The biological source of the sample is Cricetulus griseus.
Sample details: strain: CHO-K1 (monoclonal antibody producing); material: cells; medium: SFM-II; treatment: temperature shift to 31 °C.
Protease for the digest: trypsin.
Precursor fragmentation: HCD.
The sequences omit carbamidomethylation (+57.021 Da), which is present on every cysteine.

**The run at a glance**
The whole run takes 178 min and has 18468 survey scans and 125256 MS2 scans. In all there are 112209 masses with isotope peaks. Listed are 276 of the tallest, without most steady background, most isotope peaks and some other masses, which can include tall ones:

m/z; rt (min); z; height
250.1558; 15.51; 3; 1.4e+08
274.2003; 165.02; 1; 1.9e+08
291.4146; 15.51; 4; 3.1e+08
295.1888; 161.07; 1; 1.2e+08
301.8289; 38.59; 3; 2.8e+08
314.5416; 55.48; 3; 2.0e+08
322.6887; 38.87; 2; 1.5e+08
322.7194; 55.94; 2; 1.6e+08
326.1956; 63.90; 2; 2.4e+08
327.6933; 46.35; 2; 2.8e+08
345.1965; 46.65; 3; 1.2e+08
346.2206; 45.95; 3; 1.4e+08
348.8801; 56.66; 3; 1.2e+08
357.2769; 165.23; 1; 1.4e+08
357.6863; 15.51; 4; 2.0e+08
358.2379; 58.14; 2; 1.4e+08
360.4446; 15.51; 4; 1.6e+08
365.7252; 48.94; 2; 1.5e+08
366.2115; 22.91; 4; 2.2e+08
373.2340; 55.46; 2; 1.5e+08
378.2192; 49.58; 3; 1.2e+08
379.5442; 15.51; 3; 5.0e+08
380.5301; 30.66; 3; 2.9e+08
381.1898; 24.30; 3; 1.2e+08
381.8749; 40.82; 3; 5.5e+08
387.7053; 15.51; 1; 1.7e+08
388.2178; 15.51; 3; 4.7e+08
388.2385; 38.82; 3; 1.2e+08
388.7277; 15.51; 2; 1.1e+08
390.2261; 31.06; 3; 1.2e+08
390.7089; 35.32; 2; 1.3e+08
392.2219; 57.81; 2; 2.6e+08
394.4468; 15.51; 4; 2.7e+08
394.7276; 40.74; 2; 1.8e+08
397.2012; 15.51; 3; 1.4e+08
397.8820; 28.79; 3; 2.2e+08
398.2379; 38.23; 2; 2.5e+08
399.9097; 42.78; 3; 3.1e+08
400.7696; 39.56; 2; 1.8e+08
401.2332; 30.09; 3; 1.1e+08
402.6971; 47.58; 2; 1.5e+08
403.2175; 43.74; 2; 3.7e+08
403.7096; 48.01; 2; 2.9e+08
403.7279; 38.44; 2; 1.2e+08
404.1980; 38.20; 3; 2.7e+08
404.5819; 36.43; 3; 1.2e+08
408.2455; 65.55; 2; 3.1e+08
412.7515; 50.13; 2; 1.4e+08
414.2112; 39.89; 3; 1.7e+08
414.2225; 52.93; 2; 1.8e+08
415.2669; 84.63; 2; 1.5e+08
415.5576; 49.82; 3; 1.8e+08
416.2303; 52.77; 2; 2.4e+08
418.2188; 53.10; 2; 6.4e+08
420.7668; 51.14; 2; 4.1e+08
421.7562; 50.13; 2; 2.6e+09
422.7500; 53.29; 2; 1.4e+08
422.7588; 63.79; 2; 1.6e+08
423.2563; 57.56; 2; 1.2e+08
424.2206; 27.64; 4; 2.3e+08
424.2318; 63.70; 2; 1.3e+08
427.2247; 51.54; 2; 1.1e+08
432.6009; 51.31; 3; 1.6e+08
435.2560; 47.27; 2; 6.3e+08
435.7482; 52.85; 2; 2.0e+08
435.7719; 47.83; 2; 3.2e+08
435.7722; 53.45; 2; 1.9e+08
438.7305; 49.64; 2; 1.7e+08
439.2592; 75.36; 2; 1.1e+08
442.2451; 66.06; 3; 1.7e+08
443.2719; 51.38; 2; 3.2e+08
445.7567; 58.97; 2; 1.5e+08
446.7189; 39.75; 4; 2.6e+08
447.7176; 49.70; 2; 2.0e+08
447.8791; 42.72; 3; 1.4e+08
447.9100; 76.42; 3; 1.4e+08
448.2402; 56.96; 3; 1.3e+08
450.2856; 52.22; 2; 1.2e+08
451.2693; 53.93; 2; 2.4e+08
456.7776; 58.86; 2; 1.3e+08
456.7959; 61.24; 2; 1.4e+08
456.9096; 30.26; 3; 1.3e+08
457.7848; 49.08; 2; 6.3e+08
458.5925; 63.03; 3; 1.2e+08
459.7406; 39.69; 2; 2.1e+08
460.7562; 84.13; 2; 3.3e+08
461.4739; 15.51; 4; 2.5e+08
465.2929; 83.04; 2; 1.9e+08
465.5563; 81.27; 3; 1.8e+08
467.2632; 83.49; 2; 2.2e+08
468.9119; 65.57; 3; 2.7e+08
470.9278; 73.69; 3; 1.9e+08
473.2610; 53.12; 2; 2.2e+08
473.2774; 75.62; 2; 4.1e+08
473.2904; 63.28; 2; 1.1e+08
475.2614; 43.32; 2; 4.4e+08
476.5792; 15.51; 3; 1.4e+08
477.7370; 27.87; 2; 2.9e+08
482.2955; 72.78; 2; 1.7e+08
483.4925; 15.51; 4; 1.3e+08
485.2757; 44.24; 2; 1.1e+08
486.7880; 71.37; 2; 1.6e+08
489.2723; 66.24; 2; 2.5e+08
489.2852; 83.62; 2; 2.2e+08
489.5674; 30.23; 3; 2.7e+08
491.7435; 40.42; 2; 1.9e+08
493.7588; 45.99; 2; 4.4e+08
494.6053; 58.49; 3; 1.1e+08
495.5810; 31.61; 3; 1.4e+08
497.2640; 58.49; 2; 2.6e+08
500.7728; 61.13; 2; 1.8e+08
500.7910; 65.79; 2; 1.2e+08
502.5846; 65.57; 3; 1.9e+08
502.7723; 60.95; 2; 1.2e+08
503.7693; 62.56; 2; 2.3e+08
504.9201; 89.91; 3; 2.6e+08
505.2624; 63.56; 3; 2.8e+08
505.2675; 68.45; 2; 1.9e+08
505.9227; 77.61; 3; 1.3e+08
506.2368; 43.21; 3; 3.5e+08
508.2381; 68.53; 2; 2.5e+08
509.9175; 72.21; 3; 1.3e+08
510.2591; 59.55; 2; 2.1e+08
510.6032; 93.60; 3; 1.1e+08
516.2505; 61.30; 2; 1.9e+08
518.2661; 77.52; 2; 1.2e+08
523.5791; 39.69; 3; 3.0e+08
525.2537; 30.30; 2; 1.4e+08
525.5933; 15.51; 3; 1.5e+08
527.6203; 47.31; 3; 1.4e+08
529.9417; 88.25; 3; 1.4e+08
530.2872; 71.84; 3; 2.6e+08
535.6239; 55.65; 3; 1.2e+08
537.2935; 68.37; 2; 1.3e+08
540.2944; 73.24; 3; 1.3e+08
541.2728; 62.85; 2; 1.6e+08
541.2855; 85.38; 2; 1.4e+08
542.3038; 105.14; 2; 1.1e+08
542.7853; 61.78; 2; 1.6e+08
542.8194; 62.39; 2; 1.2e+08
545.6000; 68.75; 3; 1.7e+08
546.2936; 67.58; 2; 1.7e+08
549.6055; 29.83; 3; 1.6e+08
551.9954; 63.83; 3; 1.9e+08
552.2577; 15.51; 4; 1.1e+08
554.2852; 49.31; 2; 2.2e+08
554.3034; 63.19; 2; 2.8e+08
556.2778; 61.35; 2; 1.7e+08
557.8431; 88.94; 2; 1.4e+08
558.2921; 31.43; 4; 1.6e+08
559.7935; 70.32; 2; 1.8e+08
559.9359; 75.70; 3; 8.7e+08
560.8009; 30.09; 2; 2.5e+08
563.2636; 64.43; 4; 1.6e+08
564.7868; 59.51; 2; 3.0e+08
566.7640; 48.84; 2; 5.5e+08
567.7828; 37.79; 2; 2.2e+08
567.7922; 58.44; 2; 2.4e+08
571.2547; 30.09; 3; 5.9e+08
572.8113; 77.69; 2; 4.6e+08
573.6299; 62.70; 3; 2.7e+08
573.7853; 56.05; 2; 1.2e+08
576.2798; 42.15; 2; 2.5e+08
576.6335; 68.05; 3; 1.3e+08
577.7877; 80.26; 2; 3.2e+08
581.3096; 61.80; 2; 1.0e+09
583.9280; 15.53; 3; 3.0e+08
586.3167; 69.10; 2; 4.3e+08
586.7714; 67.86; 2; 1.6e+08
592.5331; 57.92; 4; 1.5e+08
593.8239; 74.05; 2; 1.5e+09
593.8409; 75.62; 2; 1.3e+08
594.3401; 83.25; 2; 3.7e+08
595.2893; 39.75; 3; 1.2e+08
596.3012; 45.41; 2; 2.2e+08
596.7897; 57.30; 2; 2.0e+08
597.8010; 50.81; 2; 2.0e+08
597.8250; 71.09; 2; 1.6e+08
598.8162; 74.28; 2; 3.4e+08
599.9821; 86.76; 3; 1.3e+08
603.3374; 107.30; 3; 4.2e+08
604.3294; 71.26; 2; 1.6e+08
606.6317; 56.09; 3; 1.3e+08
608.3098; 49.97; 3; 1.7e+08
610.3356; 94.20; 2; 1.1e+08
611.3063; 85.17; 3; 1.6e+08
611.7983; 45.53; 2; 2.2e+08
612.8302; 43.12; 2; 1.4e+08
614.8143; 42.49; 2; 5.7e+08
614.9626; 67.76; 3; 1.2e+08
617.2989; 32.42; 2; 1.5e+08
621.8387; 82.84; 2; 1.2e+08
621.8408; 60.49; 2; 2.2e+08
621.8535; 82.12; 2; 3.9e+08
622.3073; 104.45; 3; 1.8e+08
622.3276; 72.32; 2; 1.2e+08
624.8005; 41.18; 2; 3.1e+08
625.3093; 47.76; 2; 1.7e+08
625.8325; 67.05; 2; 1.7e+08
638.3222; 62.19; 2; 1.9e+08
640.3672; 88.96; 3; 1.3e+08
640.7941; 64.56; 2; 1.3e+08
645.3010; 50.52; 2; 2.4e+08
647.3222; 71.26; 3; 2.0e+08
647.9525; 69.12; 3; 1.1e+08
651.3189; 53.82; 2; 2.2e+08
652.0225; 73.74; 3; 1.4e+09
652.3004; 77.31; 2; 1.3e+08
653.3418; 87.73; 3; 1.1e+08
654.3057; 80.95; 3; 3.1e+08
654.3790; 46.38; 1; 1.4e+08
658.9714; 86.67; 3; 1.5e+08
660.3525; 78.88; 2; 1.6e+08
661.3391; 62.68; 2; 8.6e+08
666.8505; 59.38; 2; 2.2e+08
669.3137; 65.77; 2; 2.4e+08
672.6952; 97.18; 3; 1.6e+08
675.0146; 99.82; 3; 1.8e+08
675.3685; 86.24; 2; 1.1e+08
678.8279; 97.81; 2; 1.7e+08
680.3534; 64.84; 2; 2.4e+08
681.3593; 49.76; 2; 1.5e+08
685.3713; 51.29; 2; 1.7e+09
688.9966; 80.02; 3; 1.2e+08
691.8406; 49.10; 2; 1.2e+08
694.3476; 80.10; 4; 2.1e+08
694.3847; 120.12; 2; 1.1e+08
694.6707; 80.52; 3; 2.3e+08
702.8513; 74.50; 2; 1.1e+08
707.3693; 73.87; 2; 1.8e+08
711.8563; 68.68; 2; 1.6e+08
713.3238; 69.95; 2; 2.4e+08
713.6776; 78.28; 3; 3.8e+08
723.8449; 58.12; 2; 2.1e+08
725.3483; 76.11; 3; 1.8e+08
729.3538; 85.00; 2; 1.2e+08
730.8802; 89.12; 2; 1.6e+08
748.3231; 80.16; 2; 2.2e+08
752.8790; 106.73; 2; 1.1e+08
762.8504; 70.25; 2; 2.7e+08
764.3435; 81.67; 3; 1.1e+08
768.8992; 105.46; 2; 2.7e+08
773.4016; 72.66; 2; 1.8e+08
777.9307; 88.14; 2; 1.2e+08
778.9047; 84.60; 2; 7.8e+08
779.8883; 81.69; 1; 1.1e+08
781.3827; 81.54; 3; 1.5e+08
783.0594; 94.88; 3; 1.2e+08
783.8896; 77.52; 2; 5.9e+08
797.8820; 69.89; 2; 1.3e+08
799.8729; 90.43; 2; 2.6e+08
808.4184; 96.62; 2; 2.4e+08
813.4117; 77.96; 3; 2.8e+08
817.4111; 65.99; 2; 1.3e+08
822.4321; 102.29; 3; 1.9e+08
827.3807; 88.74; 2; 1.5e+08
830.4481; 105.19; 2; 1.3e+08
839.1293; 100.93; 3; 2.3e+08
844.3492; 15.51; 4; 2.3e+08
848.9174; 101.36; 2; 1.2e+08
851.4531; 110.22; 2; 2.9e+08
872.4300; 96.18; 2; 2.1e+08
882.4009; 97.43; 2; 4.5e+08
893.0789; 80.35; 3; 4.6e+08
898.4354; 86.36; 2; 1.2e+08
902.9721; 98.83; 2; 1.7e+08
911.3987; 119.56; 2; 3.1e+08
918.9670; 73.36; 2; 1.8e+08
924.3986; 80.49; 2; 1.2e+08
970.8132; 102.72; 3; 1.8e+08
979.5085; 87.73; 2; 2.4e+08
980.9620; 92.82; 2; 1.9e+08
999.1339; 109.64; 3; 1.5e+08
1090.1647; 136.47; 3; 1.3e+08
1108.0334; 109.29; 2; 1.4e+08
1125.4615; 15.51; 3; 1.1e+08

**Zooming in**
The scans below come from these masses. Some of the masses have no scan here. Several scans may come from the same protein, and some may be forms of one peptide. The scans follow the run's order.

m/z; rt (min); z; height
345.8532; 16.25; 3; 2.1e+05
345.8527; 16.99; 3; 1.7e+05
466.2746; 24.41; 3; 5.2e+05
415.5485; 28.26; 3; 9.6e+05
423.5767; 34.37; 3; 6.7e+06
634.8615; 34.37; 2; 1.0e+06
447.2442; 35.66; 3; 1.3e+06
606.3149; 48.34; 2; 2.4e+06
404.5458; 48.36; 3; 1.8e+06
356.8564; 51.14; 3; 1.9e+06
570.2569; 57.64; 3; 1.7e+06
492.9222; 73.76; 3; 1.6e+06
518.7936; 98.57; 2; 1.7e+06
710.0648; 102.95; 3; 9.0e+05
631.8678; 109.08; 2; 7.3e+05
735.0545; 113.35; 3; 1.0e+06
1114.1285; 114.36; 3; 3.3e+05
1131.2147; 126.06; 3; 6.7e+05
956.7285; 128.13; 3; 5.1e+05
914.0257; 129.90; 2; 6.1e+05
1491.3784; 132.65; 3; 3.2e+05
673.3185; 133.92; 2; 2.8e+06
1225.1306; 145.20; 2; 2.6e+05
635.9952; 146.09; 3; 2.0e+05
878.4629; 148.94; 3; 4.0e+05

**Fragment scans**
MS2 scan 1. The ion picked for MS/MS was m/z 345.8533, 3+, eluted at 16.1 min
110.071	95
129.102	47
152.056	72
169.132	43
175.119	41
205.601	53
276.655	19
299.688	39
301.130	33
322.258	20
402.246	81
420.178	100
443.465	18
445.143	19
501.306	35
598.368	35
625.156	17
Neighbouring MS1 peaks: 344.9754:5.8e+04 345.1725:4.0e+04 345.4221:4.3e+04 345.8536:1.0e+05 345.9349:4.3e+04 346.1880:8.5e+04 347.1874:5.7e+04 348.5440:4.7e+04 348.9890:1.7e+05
Assignments:
- y(1), 175.119
- y(3), 402.246
- y(5), 598.368
- y(5)^2, 299.688
- b(2), 301.130
- b(3)-18, 420.178
- immonium H, 110.071
Suggested sequence: HYHPVVQR
Match confidence: secure

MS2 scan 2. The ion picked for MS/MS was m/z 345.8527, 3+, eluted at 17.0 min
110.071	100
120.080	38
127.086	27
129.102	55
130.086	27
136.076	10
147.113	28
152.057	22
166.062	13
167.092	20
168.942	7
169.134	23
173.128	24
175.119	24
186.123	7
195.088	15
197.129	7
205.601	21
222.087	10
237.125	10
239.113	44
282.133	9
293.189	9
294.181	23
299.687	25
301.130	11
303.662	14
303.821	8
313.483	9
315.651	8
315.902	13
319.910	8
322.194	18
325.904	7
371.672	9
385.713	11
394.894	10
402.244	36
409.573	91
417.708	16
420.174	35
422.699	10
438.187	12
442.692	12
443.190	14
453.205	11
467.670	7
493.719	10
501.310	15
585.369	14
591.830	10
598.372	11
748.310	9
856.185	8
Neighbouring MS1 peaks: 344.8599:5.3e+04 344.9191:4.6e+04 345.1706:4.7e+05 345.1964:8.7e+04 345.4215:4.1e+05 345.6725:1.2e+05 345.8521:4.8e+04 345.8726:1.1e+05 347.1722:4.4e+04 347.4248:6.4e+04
Same precursor as scan 1. Shared peaks include scan 1's b(2), y(1), y(3), y(5) and y(5)^2.
Assignments:
- y(1), 175.119
- y(3), 402.244
- y(4), 501.310
- y(5), 598.372
- y(5)^2, 299.687
- b(2), 301.130
- b(3), 438.187
- b(3)-18, 420.174
- immonium H, 110.071
- immonium Y, 136.076
Suggested sequence: HYHPVVQR
Match confidence: secure

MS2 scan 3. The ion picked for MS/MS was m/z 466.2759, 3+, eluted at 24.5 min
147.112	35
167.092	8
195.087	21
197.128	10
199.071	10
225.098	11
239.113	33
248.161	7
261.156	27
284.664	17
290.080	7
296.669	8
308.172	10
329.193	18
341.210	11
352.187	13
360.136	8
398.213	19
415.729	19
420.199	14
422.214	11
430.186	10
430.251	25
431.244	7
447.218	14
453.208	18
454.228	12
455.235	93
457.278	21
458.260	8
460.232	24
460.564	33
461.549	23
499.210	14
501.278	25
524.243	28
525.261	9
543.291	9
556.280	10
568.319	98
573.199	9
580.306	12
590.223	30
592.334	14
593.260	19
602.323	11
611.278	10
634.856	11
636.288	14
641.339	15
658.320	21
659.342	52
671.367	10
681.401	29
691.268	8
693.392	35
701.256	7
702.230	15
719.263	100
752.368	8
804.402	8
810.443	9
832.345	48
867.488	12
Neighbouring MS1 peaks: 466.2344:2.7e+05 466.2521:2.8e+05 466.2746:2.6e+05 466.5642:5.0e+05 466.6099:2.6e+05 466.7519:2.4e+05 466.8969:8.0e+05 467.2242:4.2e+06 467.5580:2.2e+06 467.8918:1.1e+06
Assignments:
- y(1), 147.112
- y(5), 457.278
- y(7), 671.367
- y(9), 867.488
- y(13)^2, 634.856
Suggested sequence: KSSVKPVVDPAAAK
Match confidence: probable
Likely interfering peptide: KGDECELLGHNK (3+), giving y(2) 261.156, y(3) 398.213, y(4) 455.235, y(5) 568.319, b(5) 590.223, y(6) 681.401, b(6) 719.263, y(7) 810.443, b(7) 832.345

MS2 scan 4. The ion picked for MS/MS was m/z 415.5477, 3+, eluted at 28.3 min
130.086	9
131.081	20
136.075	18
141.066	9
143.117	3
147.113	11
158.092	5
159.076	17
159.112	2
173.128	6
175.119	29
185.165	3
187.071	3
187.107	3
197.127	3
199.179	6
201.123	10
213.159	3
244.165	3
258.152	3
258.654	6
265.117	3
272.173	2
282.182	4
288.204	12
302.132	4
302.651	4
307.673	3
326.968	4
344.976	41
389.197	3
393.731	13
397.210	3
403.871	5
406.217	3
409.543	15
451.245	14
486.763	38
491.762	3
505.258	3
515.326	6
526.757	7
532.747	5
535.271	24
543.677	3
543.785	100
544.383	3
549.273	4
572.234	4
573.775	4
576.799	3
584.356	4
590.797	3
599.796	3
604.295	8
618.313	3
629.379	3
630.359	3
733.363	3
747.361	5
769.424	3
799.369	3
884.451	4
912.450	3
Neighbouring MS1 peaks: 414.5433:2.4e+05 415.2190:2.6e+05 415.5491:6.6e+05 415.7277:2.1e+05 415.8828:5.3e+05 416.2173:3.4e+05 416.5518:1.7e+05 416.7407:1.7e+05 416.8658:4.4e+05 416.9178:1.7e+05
Assignments:
- y(1), 175.119
- y(2), 288.204
- y(4), 515.326
- y(5), 630.359
- y(6)^2, 393.731
- y(7)^2, 451.245
- y(8)^2, 486.763
- y(9)^2, 543.785
- b(2), 159.076
- y(1)-17, 158.092
- y(6)-17, 769.424
- y(7)-17, 884.451
- y(9)-17^2, 535.271
- b(2)-18, 141.066
- b(10)-18^2, 526.757
- a(2), 131.081
- parent-18^3, 409.543
- int AD, 187.071
Suggested sequence: GTNADRDNLIR
Match confidence: secure

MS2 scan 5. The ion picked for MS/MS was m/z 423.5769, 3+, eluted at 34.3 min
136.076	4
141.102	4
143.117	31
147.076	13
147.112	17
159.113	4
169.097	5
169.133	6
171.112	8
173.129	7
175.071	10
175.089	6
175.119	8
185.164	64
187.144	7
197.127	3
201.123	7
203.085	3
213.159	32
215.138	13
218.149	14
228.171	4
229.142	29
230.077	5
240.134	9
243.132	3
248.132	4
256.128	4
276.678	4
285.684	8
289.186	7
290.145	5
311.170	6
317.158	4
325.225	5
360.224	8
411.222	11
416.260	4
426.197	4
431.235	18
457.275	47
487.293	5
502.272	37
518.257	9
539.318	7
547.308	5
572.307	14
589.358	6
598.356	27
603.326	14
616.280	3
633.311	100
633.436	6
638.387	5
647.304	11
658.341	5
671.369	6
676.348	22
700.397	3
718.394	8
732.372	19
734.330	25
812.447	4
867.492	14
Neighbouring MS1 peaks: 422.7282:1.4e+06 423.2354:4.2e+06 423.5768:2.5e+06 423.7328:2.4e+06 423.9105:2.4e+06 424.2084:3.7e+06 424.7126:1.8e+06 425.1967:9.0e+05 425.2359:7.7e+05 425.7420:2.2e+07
Against scan 3, the neutral mass is about 128.10 Da lighter. The peaks in common include that scan's y(1), y(5), y(7) and y(9).
Assignments:
- y(1), 147.112
- y(2), 218.149
- y(3), 289.186
- y(4), 360.224
- y(5), 457.275
- y(5)^2, 229.142
- y(6), 572.307
- y(7), 671.369
- y(9), 867.492
- b(2), 175.071
- b(6), 598.356
- b(8), 812.447
- y(2)-17, 201.123
- y(11)-17^2, 539.318
- b(3)-18, 256.128
- a(2), 147.076
- int PAA, 240.134
- int PAAA, 311.170
- int VKP, 325.225
- int PVVD, 411.222
Suggested sequence: SSVKPVVDPAAAK
Match confidence: secure

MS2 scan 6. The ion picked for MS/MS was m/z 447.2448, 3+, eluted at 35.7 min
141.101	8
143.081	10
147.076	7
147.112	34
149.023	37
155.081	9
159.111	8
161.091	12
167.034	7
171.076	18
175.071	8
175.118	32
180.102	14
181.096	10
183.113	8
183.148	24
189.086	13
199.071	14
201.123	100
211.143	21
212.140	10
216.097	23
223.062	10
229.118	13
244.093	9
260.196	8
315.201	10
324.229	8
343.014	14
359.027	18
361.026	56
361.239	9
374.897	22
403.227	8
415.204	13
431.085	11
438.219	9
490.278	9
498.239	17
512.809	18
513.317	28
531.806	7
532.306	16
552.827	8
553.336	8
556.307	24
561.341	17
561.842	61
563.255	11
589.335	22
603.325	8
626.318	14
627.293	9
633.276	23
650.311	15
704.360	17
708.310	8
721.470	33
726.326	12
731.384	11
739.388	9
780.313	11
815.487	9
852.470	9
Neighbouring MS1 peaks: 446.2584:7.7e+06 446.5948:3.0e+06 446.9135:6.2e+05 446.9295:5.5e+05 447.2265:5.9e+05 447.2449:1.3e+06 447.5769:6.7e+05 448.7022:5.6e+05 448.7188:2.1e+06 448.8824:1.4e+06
Assignments:
- y(1), 147.112
- y(6), 721.470
- y(6)^2, 361.239
- y(10)^2, 556.307
- b(2), 229.118
- a(2), 201.123
Suggested sequence: DLSSSEPVHIKK
Match confidence: probable

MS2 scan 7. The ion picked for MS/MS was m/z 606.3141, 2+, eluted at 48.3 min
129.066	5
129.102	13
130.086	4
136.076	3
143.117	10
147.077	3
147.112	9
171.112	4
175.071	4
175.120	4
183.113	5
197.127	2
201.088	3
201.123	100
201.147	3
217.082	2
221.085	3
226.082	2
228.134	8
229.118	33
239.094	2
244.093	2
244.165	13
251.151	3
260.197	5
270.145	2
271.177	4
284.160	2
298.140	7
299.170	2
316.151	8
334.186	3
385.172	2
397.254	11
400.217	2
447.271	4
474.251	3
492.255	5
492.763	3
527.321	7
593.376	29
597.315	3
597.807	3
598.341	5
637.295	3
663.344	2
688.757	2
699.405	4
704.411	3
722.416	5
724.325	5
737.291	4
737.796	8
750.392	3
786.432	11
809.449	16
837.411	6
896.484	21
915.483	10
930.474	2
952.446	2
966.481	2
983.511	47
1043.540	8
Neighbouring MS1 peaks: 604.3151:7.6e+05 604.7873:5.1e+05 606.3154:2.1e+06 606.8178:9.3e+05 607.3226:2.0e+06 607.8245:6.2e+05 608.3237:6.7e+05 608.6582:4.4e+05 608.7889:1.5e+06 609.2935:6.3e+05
Compared with scan 6, this peptide measures about 128.10 Da lighter. Recurring here: scan 6's b(2) and y(1). Shifted by that mass, divided by the ion's charge: that scan's y(6) to 593.376 (y(5) here), y(10)^2 to 492.255 (y(9)^2 here).
Assignments:
- y(1), 147.112
- y(2), 260.197
- y(3), 397.254
- y(5), 593.376
- y(6), 722.416
- y(7), 809.449
- y(8), 896.484
- y(9), 983.511
- y(9)^2, 492.255
- b(2), 229.118
- b(3), 316.151
- b(9), 952.446
- y(1)-18, 129.102
- y(1)-17, 130.086
- y(6)-18, 704.411
- y(9)-17, 966.481
- b(3)-18, 298.140
- b(4)-18, 385.172
- a(2), 201.123
- parent-18^2, 597.315
- parent-17^2, 597.807
- int SS-28, 147.077
- int SS, 175.071
- int PV, 197.127
- int SE, 217.082
- int HI, 251.151
- int PVH, 334.186
- int PVHI, 447.271
Suggested sequence: DLSSSEPVHIK
Match confidence: secure

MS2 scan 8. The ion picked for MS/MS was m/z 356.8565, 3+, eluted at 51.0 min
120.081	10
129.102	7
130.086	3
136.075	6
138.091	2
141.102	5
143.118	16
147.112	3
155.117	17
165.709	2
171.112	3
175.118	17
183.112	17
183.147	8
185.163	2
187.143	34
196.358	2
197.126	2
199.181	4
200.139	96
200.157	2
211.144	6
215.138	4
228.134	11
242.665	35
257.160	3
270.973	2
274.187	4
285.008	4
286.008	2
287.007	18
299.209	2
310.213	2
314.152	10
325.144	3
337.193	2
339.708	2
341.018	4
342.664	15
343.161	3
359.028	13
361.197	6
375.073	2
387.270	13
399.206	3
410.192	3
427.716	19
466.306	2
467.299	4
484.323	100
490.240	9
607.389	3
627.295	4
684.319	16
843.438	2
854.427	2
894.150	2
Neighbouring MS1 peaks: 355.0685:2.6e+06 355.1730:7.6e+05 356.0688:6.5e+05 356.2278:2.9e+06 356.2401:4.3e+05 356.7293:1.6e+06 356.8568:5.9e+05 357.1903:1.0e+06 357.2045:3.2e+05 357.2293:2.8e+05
Assignments:
- y(1), 175.118
- y(2), 361.197
- y(3), 490.240
- y(4), 627.295
- y(4)^2, 314.152
- y(5), 684.319
- y(5)^2, 342.664
- y(6)^2, 399.206
- y(7), 854.427
- y(7)^2, 427.716
- b(2), 215.138
- b(2)-18, 197.126
- a(2), 187.143
- int GLG, 228.134
Suggested sequence: TLGLGHEWR
Match confidence: secure

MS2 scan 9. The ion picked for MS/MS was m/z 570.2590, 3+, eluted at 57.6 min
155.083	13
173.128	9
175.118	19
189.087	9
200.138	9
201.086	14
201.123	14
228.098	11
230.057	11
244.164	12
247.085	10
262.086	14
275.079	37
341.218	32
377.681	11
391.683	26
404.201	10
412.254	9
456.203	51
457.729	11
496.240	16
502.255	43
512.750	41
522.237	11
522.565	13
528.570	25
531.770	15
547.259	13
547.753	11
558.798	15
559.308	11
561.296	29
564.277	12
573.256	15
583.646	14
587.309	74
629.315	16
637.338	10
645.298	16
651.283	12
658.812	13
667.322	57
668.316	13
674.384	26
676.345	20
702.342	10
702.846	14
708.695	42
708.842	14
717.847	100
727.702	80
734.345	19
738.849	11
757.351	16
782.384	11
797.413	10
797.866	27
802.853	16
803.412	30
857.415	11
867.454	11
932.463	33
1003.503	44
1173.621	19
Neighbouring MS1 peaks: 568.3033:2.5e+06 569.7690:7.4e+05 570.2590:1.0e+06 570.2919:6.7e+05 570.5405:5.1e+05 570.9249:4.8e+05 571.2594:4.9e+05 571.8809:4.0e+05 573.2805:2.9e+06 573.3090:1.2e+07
Assignments:
- y(4), 561.296
- y(5), 674.384
- y(6), 803.412
- y(7), 932.463
- y(8), 1003.503
- y(8)^2, 502.255
- y(9)^2, 558.798
- y(10), 1173.621
- y(10)^2, 587.309
- y(11)^2, 667.322
- y(12)^2, 717.847
- y(13)^2, 797.866
- b(2), 275.079
- y(7)-18^2, 457.729
- y(11)-17^2, 658.812
- y(12)-18^2, 708.842
- a(2), 247.085
- int AE, 201.086
- int CT, 262.086
Suggested sequence: NCTCGLAEELEREK
Match confidence: secure

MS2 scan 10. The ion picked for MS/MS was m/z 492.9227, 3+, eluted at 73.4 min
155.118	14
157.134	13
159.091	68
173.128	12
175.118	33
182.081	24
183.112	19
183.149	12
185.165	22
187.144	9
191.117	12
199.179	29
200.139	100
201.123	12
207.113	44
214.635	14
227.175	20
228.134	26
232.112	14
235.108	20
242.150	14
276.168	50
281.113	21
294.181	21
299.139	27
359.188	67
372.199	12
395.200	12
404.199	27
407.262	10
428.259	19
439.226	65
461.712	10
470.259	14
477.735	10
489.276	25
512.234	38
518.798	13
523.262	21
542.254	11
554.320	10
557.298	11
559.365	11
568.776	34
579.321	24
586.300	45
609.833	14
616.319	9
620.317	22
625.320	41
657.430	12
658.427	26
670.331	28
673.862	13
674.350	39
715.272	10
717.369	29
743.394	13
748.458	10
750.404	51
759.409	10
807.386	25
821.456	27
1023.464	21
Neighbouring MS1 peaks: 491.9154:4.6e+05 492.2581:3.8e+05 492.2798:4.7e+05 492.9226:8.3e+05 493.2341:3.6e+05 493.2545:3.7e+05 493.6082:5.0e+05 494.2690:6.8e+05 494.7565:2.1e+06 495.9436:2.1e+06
Assignments:
- y(1), 175.118
- y(3), 395.200
- y(4), 523.262
- y(5), 670.331
- y(6), 807.386
- y(6)^2, 404.199
- y(7)^2, 461.712
- y(8), 1023.464
- y(8)^2, 512.234
- y(9)^2, 568.776
- y(10)^2, 625.320
- b(2), 228.134
- y(10)-18^2, 616.319
- a(2), 200.139
Suggested sequence: NILLTDHFQYGR
Match confidence: secure

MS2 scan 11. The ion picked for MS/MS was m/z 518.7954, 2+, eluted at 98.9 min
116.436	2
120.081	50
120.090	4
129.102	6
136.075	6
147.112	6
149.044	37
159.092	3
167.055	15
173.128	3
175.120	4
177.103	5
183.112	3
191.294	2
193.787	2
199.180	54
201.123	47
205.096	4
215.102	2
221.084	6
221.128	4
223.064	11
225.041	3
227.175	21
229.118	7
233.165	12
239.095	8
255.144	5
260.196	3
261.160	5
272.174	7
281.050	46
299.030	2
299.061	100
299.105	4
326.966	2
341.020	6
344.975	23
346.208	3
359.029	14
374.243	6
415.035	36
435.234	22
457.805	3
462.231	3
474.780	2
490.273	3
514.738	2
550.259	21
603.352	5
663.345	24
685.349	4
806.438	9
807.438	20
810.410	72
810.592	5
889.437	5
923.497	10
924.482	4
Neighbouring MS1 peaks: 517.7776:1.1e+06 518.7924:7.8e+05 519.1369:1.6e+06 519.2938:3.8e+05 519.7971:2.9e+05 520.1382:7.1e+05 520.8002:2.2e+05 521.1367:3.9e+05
Assignments:
- y(1), 175.120
- y(2), 272.174
- y(3), 435.234
- y(4), 550.259
- y(5), 663.345
- y(6), 810.410
- y(7), 923.497
- b(2), 227.175
- b(3), 374.243
- y(2)-17, 255.144
- a(2), 199.180
- immonium F, 120.081
- immonium Y, 136.075
Suggested sequence: LLFLDYPR
Match confidence: secure

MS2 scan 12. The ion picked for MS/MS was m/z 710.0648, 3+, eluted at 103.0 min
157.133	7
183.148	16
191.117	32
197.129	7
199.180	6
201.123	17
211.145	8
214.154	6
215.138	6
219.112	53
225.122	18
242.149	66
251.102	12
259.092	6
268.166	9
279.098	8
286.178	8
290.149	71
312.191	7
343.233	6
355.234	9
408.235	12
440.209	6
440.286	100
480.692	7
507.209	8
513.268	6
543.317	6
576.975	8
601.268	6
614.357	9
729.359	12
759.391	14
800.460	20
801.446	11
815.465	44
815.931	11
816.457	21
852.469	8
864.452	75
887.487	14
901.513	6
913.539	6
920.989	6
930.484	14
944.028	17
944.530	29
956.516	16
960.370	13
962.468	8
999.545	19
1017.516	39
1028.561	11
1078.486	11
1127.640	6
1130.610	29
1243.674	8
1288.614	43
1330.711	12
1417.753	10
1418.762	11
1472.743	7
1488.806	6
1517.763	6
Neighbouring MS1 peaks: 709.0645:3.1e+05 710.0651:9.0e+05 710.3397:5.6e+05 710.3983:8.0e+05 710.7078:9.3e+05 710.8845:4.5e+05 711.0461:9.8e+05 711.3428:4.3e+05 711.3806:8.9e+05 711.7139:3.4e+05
Assignments:
- y(7), 815.465
- y(7)^2, 408.235
- y(8), 930.484
- y(9), 1017.516
- y(10), 1130.610
- y(11), 1243.674
- y(12), 1330.711
- y(13), 1417.753
- y(14), 1488.806
- y(15)^2, 801.446
- y(17)^2, 887.487
- y(18)^2, 944.028
- b(2), 242.149
- b(3), 355.234
- y(5)-18^2, 286.178
- y(19)-17^2, 999.545
- b(2)-17, 225.122
- a(2), 214.154
- y(18)^2 isotope, 944.530
- y(13) isotope, 1418.762
Suggested sequence: IQIATLASSILSDPESNIKK
Match confidence: secure

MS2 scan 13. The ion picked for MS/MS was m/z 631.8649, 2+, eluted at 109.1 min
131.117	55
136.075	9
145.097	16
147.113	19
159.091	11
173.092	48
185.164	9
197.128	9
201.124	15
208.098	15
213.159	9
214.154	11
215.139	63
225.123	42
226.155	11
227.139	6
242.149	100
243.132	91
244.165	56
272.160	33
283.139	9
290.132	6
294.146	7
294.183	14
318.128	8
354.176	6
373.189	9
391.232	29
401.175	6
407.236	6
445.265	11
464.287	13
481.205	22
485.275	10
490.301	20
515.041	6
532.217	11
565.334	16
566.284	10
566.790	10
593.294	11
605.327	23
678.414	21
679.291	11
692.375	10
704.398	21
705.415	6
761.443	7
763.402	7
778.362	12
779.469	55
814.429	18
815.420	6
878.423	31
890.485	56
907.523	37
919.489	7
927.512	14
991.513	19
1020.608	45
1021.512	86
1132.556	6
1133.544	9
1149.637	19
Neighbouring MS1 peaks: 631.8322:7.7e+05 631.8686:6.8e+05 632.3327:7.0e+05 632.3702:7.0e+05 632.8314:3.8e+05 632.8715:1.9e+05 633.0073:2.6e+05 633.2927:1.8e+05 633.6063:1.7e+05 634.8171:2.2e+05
Assignments:
- y(1), 147.113
- y(2), 294.183
- y(4), 464.287
- y(5), 565.334
- y(6), 678.414
- y(7), 779.469
- y(8), 907.523
- y(9), 1020.608
- y(10), 1149.637
- b(2), 243.132
- y(7)-18, 761.443
- y(8)-17, 890.485
- y(8)-18^2, 445.265
- b(2)-18, 225.123
- a(2), 215.139
- int LTG, 272.160
Suggested sequence: IEIQTLTGLFK
Match confidence: probable

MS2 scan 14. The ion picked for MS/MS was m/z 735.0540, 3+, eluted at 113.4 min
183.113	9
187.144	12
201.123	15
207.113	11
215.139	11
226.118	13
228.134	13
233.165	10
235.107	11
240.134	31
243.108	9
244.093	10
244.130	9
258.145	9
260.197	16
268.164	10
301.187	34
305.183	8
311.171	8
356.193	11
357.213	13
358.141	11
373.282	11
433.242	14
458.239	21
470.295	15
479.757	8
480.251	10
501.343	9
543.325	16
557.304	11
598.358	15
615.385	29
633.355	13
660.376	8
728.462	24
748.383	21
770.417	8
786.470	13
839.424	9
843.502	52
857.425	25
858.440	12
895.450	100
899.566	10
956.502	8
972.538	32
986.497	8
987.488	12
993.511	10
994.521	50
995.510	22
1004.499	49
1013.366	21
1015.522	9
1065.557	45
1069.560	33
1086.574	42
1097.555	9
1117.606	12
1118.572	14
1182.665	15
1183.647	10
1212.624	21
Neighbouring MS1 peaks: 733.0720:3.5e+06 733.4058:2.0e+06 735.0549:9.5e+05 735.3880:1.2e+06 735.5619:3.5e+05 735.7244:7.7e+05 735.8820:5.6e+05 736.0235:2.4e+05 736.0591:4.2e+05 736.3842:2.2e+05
Assignments:
- y(2), 260.197
- y(3), 373.282
- y(3)^2, 187.144
- y(4), 501.343
- y(5), 615.385
- y(6), 728.462
- y(7), 843.502
- y(8), 972.538
- y(9), 1086.574
- b(2), 244.130
- b(3), 357.213
- b(4), 470.295
- b(5), 598.358
- b(7), 770.417
- b(8), 857.425
- b(9), 1004.499
- b(10), 1117.606
- y(9)-17, 1069.560
- y(15)-18^2, 858.440
- b(2)-18, 226.118
- b(8)-18, 839.424
- b(9)-18, 986.497
- b(9)-17, 987.488
- int LNQ, 356.193
Suggested sequence: DKLLQGDSFLNEDLNQLIK
Match confidence: secure
Likely interfering peptide: GSIFAVFDSIQSAK (2+), giving b(3) 258.145, y(3) 305.183, y(4) 433.242, y(6) 633.355, y(7) 748.383, y(8) 895.450, y(9) 994.521, y(10) 1065.557, y(11) 1212.624

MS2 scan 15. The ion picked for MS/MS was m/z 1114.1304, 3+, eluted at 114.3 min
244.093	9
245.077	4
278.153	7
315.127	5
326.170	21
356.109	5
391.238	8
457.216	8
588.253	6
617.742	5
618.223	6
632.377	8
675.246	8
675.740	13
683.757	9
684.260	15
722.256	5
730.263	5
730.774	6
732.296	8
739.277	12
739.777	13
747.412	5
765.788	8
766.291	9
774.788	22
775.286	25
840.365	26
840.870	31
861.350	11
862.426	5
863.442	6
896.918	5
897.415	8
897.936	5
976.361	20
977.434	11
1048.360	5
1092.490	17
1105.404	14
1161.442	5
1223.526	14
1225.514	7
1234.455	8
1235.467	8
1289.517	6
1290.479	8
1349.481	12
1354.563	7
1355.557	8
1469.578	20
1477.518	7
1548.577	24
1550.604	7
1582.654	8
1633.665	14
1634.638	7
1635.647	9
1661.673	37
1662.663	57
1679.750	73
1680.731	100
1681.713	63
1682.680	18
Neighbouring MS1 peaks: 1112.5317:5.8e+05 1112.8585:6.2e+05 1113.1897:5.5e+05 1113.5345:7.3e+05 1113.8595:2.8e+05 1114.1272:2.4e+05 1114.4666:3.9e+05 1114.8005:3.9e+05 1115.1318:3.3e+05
Assignments:
- y(2), 278.153
- y(3), 391.238
- y(5), 632.377
- y(6), 747.412
- y(7), 862.426
- y(9), 1092.490
- y(10), 1223.526
- y(11), 1354.563
- y(12), 1469.578
- y(13), 1582.654
- y(14), 1679.750
- y(14)^2, 840.365
- y(15)^2, 896.918
- b(6), 732.296
- b(7), 861.350
- b(8), 976.361
- b(9), 1105.404
- b(10), 1234.455
- b(10)^2, 617.742
- b(11), 1349.481
- b(11)^2, 675.246
- b(12), 1477.518
- b(12)^2, 739.277
- b(13), 1548.577
- b(13)^2, 774.788
- b(14), 1661.673
- y(27)-17^2, 1633.665
- b(12)-18^2, 730.263
- b(13)-18^2, 765.788
- b(13)-17^2, 766.291
- int DQ, 244.093
- int ED, 245.077
- int DQA, 315.127
- int PLD, 326.170
- int PLDMM, 588.253
- b(12)^2 isotope, 739.777
- b(13)^2 isotope, 775.286
- y(14)^2 isotope, 840.870
- y(15)^2 isotope, 897.415
- b(10) isotope, 1235.467
- y(11) isotope, 1355.557
- b(14) isotope, 1662.663
Suggested sequence: GMEREEEDEEDQALPLDMMDDDDLQLMK
Match confidence: secure

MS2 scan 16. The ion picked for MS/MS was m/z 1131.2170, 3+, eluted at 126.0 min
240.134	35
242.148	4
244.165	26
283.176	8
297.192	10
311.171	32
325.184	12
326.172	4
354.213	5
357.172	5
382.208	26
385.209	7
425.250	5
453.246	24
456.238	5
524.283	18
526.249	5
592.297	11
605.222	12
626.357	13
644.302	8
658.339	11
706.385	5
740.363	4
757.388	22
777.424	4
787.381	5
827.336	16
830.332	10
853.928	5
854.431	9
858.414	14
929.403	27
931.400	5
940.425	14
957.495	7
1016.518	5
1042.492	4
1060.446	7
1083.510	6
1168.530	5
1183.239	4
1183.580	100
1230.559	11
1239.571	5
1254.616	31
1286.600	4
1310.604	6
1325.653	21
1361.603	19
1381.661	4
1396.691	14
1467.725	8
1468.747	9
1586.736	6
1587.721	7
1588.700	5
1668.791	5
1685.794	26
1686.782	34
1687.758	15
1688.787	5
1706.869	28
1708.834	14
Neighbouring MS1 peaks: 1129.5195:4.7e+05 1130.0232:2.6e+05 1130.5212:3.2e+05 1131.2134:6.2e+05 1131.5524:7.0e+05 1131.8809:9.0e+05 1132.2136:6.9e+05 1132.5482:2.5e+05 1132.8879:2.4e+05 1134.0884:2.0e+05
Assignments:
- y(2), 244.165
- y(6), 658.339
- y(7), 787.381
- y(8), 858.414
- y(9), 957.495
- y(11), 1183.580
- y(11)^2, 592.297
- y(12), 1254.616
- y(13), 1325.653
- y(14), 1396.691
- y(15), 1467.725
- y(18), 1706.869
- y(18)^2, 853.928
- b(2), 242.148
- b(3), 357.172
- b(4), 456.238
- b(6), 626.357
- b(7), 757.388
- b(8), 854.431
- b(10), 1042.492
- b(12), 1230.559
- b(13), 1361.603
- b(16), 1586.736
- b(17), 1685.794
- b(7)-17, 740.363
- int PAA, 240.134
- int PAAA, 311.171
- int PGAV, 325.184
- int PEV, 326.172
- int PAAAA, 382.208
- int DVGL, 385.209
- int PAAAAA, 453.246
- int PEVAE, 526.249
- int PMGGMM, 605.222
Suggested sequence: IQDVGLMPMGGMMPGAVPAAAAAAPEVAEGEDIPK
Match confidence: secure

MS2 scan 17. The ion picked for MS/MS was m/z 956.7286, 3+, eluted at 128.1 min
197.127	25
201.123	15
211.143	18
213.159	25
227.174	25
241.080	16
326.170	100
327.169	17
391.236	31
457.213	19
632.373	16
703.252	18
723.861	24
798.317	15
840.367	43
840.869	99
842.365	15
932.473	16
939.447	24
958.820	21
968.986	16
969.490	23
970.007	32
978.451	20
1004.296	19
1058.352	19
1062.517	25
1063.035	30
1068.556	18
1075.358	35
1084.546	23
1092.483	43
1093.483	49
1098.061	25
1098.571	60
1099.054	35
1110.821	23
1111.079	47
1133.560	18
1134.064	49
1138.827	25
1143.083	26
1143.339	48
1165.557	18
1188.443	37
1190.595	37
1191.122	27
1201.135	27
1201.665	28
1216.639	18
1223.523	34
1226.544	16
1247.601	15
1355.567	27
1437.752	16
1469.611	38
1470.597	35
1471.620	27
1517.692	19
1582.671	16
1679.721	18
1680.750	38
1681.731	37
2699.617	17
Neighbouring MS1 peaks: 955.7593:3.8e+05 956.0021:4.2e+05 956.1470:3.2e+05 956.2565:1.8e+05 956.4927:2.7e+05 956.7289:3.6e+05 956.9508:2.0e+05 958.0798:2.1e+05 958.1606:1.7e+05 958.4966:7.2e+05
Assignments:
- y(3), 391.236
- y(5), 632.373
- y(9), 1092.483
- y(10), 1223.523
- y(13), 1582.671
- y(14), 1679.721
- y(14)^2, 840.367
- b(9), 1075.358
- b(10), 1188.443
- b(2)-18, 241.080
- y(14)^2 isotope, 840.869
- y(9) isotope, 1093.483
Suggested sequence: EEEDEEDQALPLDMMDDDDLQLMK with an M+1 precursor
Match confidence: probable

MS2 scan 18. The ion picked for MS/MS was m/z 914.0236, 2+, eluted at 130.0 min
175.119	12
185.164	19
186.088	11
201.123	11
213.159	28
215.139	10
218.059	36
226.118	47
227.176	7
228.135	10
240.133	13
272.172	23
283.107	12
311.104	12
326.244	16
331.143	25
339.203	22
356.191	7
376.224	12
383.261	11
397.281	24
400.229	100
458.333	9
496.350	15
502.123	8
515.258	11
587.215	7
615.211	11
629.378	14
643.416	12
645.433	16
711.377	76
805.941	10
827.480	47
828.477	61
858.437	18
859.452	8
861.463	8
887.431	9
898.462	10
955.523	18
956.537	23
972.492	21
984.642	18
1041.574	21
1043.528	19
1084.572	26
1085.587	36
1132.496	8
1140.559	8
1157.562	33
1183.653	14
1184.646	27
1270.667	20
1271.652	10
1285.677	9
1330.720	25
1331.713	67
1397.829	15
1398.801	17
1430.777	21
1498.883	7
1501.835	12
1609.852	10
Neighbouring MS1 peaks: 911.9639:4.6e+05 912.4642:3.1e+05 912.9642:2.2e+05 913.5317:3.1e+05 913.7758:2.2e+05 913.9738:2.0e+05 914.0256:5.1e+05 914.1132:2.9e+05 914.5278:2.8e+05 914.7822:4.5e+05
Assignments:
- y(1), 175.119
- y(2), 272.172
- y(5), 629.378
- y(7), 827.480
- y(8), 956.537
- y(10), 1184.646
- y(11), 1331.713
- y(12), 1430.777
- y(13), 1501.835
- b(2), 213.159
- b(3), 326.244
- b(4), 397.281
- b(5), 496.350
- b(6), 643.416
- a(2), 185.164
Suggested sequence: VLLAVFVEQ[Deamidated]PTPFLPR
Match confidence: uncertain
Close rivals: VLLAVFVEQPTPFLPR with an M+1 precursor (outside chance)
The extra dalton could be deamidation or an isotope peak.

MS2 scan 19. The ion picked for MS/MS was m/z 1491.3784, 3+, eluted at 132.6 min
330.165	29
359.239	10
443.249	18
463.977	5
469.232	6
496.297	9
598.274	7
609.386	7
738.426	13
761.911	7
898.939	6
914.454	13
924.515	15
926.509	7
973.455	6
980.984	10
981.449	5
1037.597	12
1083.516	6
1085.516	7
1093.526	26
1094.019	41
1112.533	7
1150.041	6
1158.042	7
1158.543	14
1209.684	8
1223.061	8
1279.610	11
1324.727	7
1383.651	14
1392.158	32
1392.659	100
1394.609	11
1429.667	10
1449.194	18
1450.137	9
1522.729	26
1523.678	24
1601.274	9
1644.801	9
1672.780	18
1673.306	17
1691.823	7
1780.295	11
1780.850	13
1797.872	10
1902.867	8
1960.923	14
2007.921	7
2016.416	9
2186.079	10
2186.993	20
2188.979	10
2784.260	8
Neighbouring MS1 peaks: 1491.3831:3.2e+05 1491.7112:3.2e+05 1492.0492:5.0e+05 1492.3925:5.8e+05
Assignments:
- y(3), 359.239
- y(4), 496.297
- y(5), 609.386
- y(6), 738.426
- y(7), 924.515
- y(8), 1037.597
- y(10), 1209.684
- y(13)^2, 761.911
- y(15)^2, 898.939
- y(18), 2186.079
- y(18)^2, 1093.526
- y(19)^2, 1158.042
- y(23)^2, 1392.158
- b(3), 330.165
- b(4), 443.249
- b(8), 914.454
- b(14), 1429.667
- y(23)-17^2, 1383.651
- b(10)-17, 1112.533
- b(16)-17, 1672.780
- int PELE, 469.232
- int PELEE, 598.274
- y(18)^2 isotope, 1094.019
- y(19)^2 isotope, 1158.543
- y(23)^2 isotope, 1392.659
Suggested sequence: TDLLLDNESQGSGVFLPELEEPEYCNAQNTALWELHALR
Match confidence: probable

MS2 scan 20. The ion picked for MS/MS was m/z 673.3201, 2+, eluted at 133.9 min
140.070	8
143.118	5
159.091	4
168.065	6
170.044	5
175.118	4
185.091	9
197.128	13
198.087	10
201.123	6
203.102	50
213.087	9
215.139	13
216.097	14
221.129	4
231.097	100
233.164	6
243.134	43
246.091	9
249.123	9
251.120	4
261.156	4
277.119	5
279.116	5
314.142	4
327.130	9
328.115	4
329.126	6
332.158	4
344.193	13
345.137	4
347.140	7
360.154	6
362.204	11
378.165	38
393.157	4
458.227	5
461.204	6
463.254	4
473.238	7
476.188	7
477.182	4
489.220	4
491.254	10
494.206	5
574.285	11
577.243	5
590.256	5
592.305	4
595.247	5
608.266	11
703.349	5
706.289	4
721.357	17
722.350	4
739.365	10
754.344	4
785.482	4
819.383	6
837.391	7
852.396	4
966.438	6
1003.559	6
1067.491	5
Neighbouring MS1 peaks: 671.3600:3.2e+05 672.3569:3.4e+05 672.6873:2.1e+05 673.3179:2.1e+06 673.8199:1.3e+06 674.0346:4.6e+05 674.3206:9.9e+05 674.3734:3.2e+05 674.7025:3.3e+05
Assignments:
- y(6), 754.344
- b(2), 231.097
- b(3), 378.165
- b(4), 491.254
- b(6), 739.365
- y(2)-18, 243.134
- y(4)-18, 458.227
- b(2)-18, 213.087
- b(3)-18, 360.154
- b(4)-18, 473.238
- b(5)-18, 574.285
- b(6)-18, 721.357
- b(7)-18, 852.396
- b(8)-18, 966.438
- b(9)-18, 1067.491
- a(2), 203.102
- a(4), 463.254
- int LT-18, 197.128
- int NT-18, 198.087
- int LT, 215.139
- int NT, 216.097
- int TF-28, 221.129
- int MN, 246.091
- int TF, 249.123
- int FM-28, 251.120
- int EF, 277.119
- int FM, 279.116
- int MNT-18, 329.126
- int MNT, 347.140
- int FLT, 362.204
- int FMN, 393.157
- int TFMN, 494.206
Suggested sequence: TEFLTFMNTEL
Match confidence: secure

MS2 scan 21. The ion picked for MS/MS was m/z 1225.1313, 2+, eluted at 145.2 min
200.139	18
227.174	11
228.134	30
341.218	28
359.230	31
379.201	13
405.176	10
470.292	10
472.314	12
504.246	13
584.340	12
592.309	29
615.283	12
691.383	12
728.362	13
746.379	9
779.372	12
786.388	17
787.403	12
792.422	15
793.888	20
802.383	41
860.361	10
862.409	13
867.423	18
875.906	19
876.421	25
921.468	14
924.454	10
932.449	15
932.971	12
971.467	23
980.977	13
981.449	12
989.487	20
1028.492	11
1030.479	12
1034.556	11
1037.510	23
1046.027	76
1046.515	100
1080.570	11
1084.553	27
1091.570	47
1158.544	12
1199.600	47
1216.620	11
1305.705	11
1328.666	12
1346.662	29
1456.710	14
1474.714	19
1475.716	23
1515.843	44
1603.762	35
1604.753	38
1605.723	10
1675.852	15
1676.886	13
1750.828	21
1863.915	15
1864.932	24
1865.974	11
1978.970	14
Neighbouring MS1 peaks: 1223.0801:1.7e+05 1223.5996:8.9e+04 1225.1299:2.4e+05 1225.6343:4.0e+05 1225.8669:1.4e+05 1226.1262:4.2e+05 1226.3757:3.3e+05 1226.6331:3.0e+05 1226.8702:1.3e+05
Assignments:
- y(4), 359.230
- y(5), 472.314
- b(4), 470.292
- b(5), 584.340
- b(7), 786.388
- b(9), 971.467
- b(10), 1084.553
- b(11), 1199.600
- b(12), 1346.662
- b(13), 1474.714
- b(14), 1603.762
- b(14)^2, 802.383
- b(15), 1750.828
- b(15)^2, 875.906
- b(16), 1863.915
- b(16)^2, 932.449
- b(17)^2, 989.487
- b(18)^2, 1046.027
- y(3)-18, 228.134
- y(4)-18, 341.218
- b(12)-18, 1328.666
- b(13)-18, 1456.710
- b(17)-17^2, 980.977
- b(18)-17^2, 1037.510
- parent-17^2, 1216.620
- int LI, 227.174
- int FQE, 405.176
- int QLDF, 504.246
- b(13) isotope, 1475.716
- b(14) isotope, 1604.753
- b(16) isotope, 1864.932
Suggested sequence: KLDLNSDGQLDFQEFLNLIGGL
Match confidence: secure

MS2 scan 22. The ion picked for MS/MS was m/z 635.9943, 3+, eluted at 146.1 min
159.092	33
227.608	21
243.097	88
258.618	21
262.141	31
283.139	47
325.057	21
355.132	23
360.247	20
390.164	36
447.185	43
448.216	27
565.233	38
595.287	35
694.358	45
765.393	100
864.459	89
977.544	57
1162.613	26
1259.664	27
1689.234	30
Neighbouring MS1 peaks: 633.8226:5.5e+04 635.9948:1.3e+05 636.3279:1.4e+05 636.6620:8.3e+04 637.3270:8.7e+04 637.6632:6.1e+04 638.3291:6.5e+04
Assignments:
- y(2), 262.141
- y(3), 448.216
- y(4), 595.287
- y(5), 694.358
- y(6), 765.393
- y(7), 864.459
- y(8), 977.544
- y(10), 1162.613
- y(11), 1259.664
- b(2), 243.097
- b(3), 390.164
- b(4), 447.185
- int PGQ, 283.139
- immonium W, 159.092
Suggested sequence: [Acetyl]-AEFGISPGQLVAVFWDK
Match confidence: secure

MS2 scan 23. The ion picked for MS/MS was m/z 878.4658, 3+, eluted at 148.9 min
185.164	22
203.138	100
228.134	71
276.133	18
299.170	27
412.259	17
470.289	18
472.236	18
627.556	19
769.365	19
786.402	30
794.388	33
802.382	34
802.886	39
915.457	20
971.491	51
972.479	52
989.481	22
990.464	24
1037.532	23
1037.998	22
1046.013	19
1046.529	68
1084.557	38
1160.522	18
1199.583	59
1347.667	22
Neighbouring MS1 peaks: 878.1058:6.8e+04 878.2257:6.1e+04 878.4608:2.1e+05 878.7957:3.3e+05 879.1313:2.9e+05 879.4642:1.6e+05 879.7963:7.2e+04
Compared with scan 21, this peptide measures about 184.13 Da heavier. The peaks in common include scan 21's b(4), b(7), b(10), b(11), b(14)^2, b(17)^2 and b(18)^2.
Assignments:
- y(2), 203.138
- b(4), 470.289
- b(7), 786.402
- b(9), 971.491
- b(10), 1084.557
- b(11), 1199.583
- b(14)^2, 802.382
- b(17)^2, 989.481
- b(18)^2, 1046.013
- b(7)-17, 769.365
- int LN, 228.134
- int FQ, 276.133
- int GQL, 299.170
- b(14)^2 isotope, 802.886
Suggested sequence: KLDLNSDGQLDFQEFLNLIGGLAL
Match confidence: probable

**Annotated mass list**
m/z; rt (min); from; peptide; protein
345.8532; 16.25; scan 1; HYHPVVQR; NOC3L
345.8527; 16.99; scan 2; HYHPVVQR; NOC3L
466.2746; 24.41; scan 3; KSSVKPVVDPAAAK; Ciapin1
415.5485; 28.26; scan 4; GTNADRDNLIR; Caspase-6 (A0A061ILV3)
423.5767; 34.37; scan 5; SSVKPVVDPAAAK; Ciapin1
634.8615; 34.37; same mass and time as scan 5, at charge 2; SSVKPVVDPAAAK; Ciapin1
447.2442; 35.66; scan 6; DLSSSEPVHIKK; NOC3L
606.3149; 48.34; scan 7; DLSSSEPVHIK; NOC3L
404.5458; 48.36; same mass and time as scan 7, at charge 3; DLSSSEPVHIK; NOC3L
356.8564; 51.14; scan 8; TLGLGHEWR; procollagen-lysine 5-dioxygenase (A0A8C2MCH2)
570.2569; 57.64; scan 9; NCTCGLAEELEREK; Ciapin1
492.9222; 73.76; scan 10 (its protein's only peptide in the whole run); NILLTDHFQYGR; Sugar phosphate transporter domain-containing protein (A0A8C2QCZ9) (rests on one peptide)
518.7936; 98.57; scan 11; LLFLDYPR; procollagen-lysine 5-dioxygenase (A0A8C2MCH2)
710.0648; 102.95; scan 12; IQIATLASSILSDPESNIKK; NOC3L
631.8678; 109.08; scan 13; IEIQTLTGLFK; Caspase-6 (A0A061ILV3)
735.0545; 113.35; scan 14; DKLLQGDSFLNEDLNQLIK; NOC3L
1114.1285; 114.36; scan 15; GMEREEEDEEDQALPLDMMDDDDLQLMK; NOC3L
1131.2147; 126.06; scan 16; IQDVGLMPMGGMMPGAVPAAAAAAPEVAEGEDIPK; Glucagon receptor (A0A061HWS1)
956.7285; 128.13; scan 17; EEEDEEDQALPLDMMDDDDLQLMK with an M+1 precursor; NOC3L
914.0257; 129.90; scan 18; VLLAVFVEQ[Deamidated]PTPFLPR (only a guess); procollagen-lysine 5-dioxygenase (A0A8C2MCH2), if the peptide is right
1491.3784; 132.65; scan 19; TDLLLDNESQGSGVFLPELEEPEYCNAQNTALWELHALR; NOC3L
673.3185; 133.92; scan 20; TEFLTFMNTEL; Protein S100 (A0A061II04)
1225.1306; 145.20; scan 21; KLDLNSDGQLDFQEFLNLIGGL; Protein S100 (A0A061II04)
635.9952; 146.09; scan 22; [Acetyl]-AEFGISPGQLVAVFWDK; Ciapin1
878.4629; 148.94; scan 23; KLDLNSDGQLDFQEFLNLIGGLAL; Protein S100 (A0A061II04)

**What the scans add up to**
- Scans 1, 2, 6, 7, 12, 14, 15, 17 and 19: 8 peptides of Nucleolar complex protein 3 homolog (NOC3L, Q91Y26). These scans cover residues 75-102, 114-125, 216-235, 659-697, 699-706 and 759-777 of its 800 residues.
- Scans 3, 5, 9 and 22: 4 peptides of Anamorsin (Ciapin1, G3HIL4). These scans cover residues 2-18, 181-194 and 246-259 of its 309 residues.
- Scans 4 and 13: 2 peptides of Caspase-6 (H671_1g1853, A0A061ILV3). These scans cover residues 57-67 and 125-135 of its 309 residues.
- Scans 8 and 11: 2 peptides of procollagen-lysine 5-dioxygenase (A0A8C2MCH2). These scans cover residues 72-80 and 322-329 of its 713 residues. Scan 18 may belong here too.
- Scans 20, 21 and 23: 3 peptides of Protein S100 (H671_1g3381, A0A061II04). These scans cover residues 34-44 and 69-92 of its 106 residues.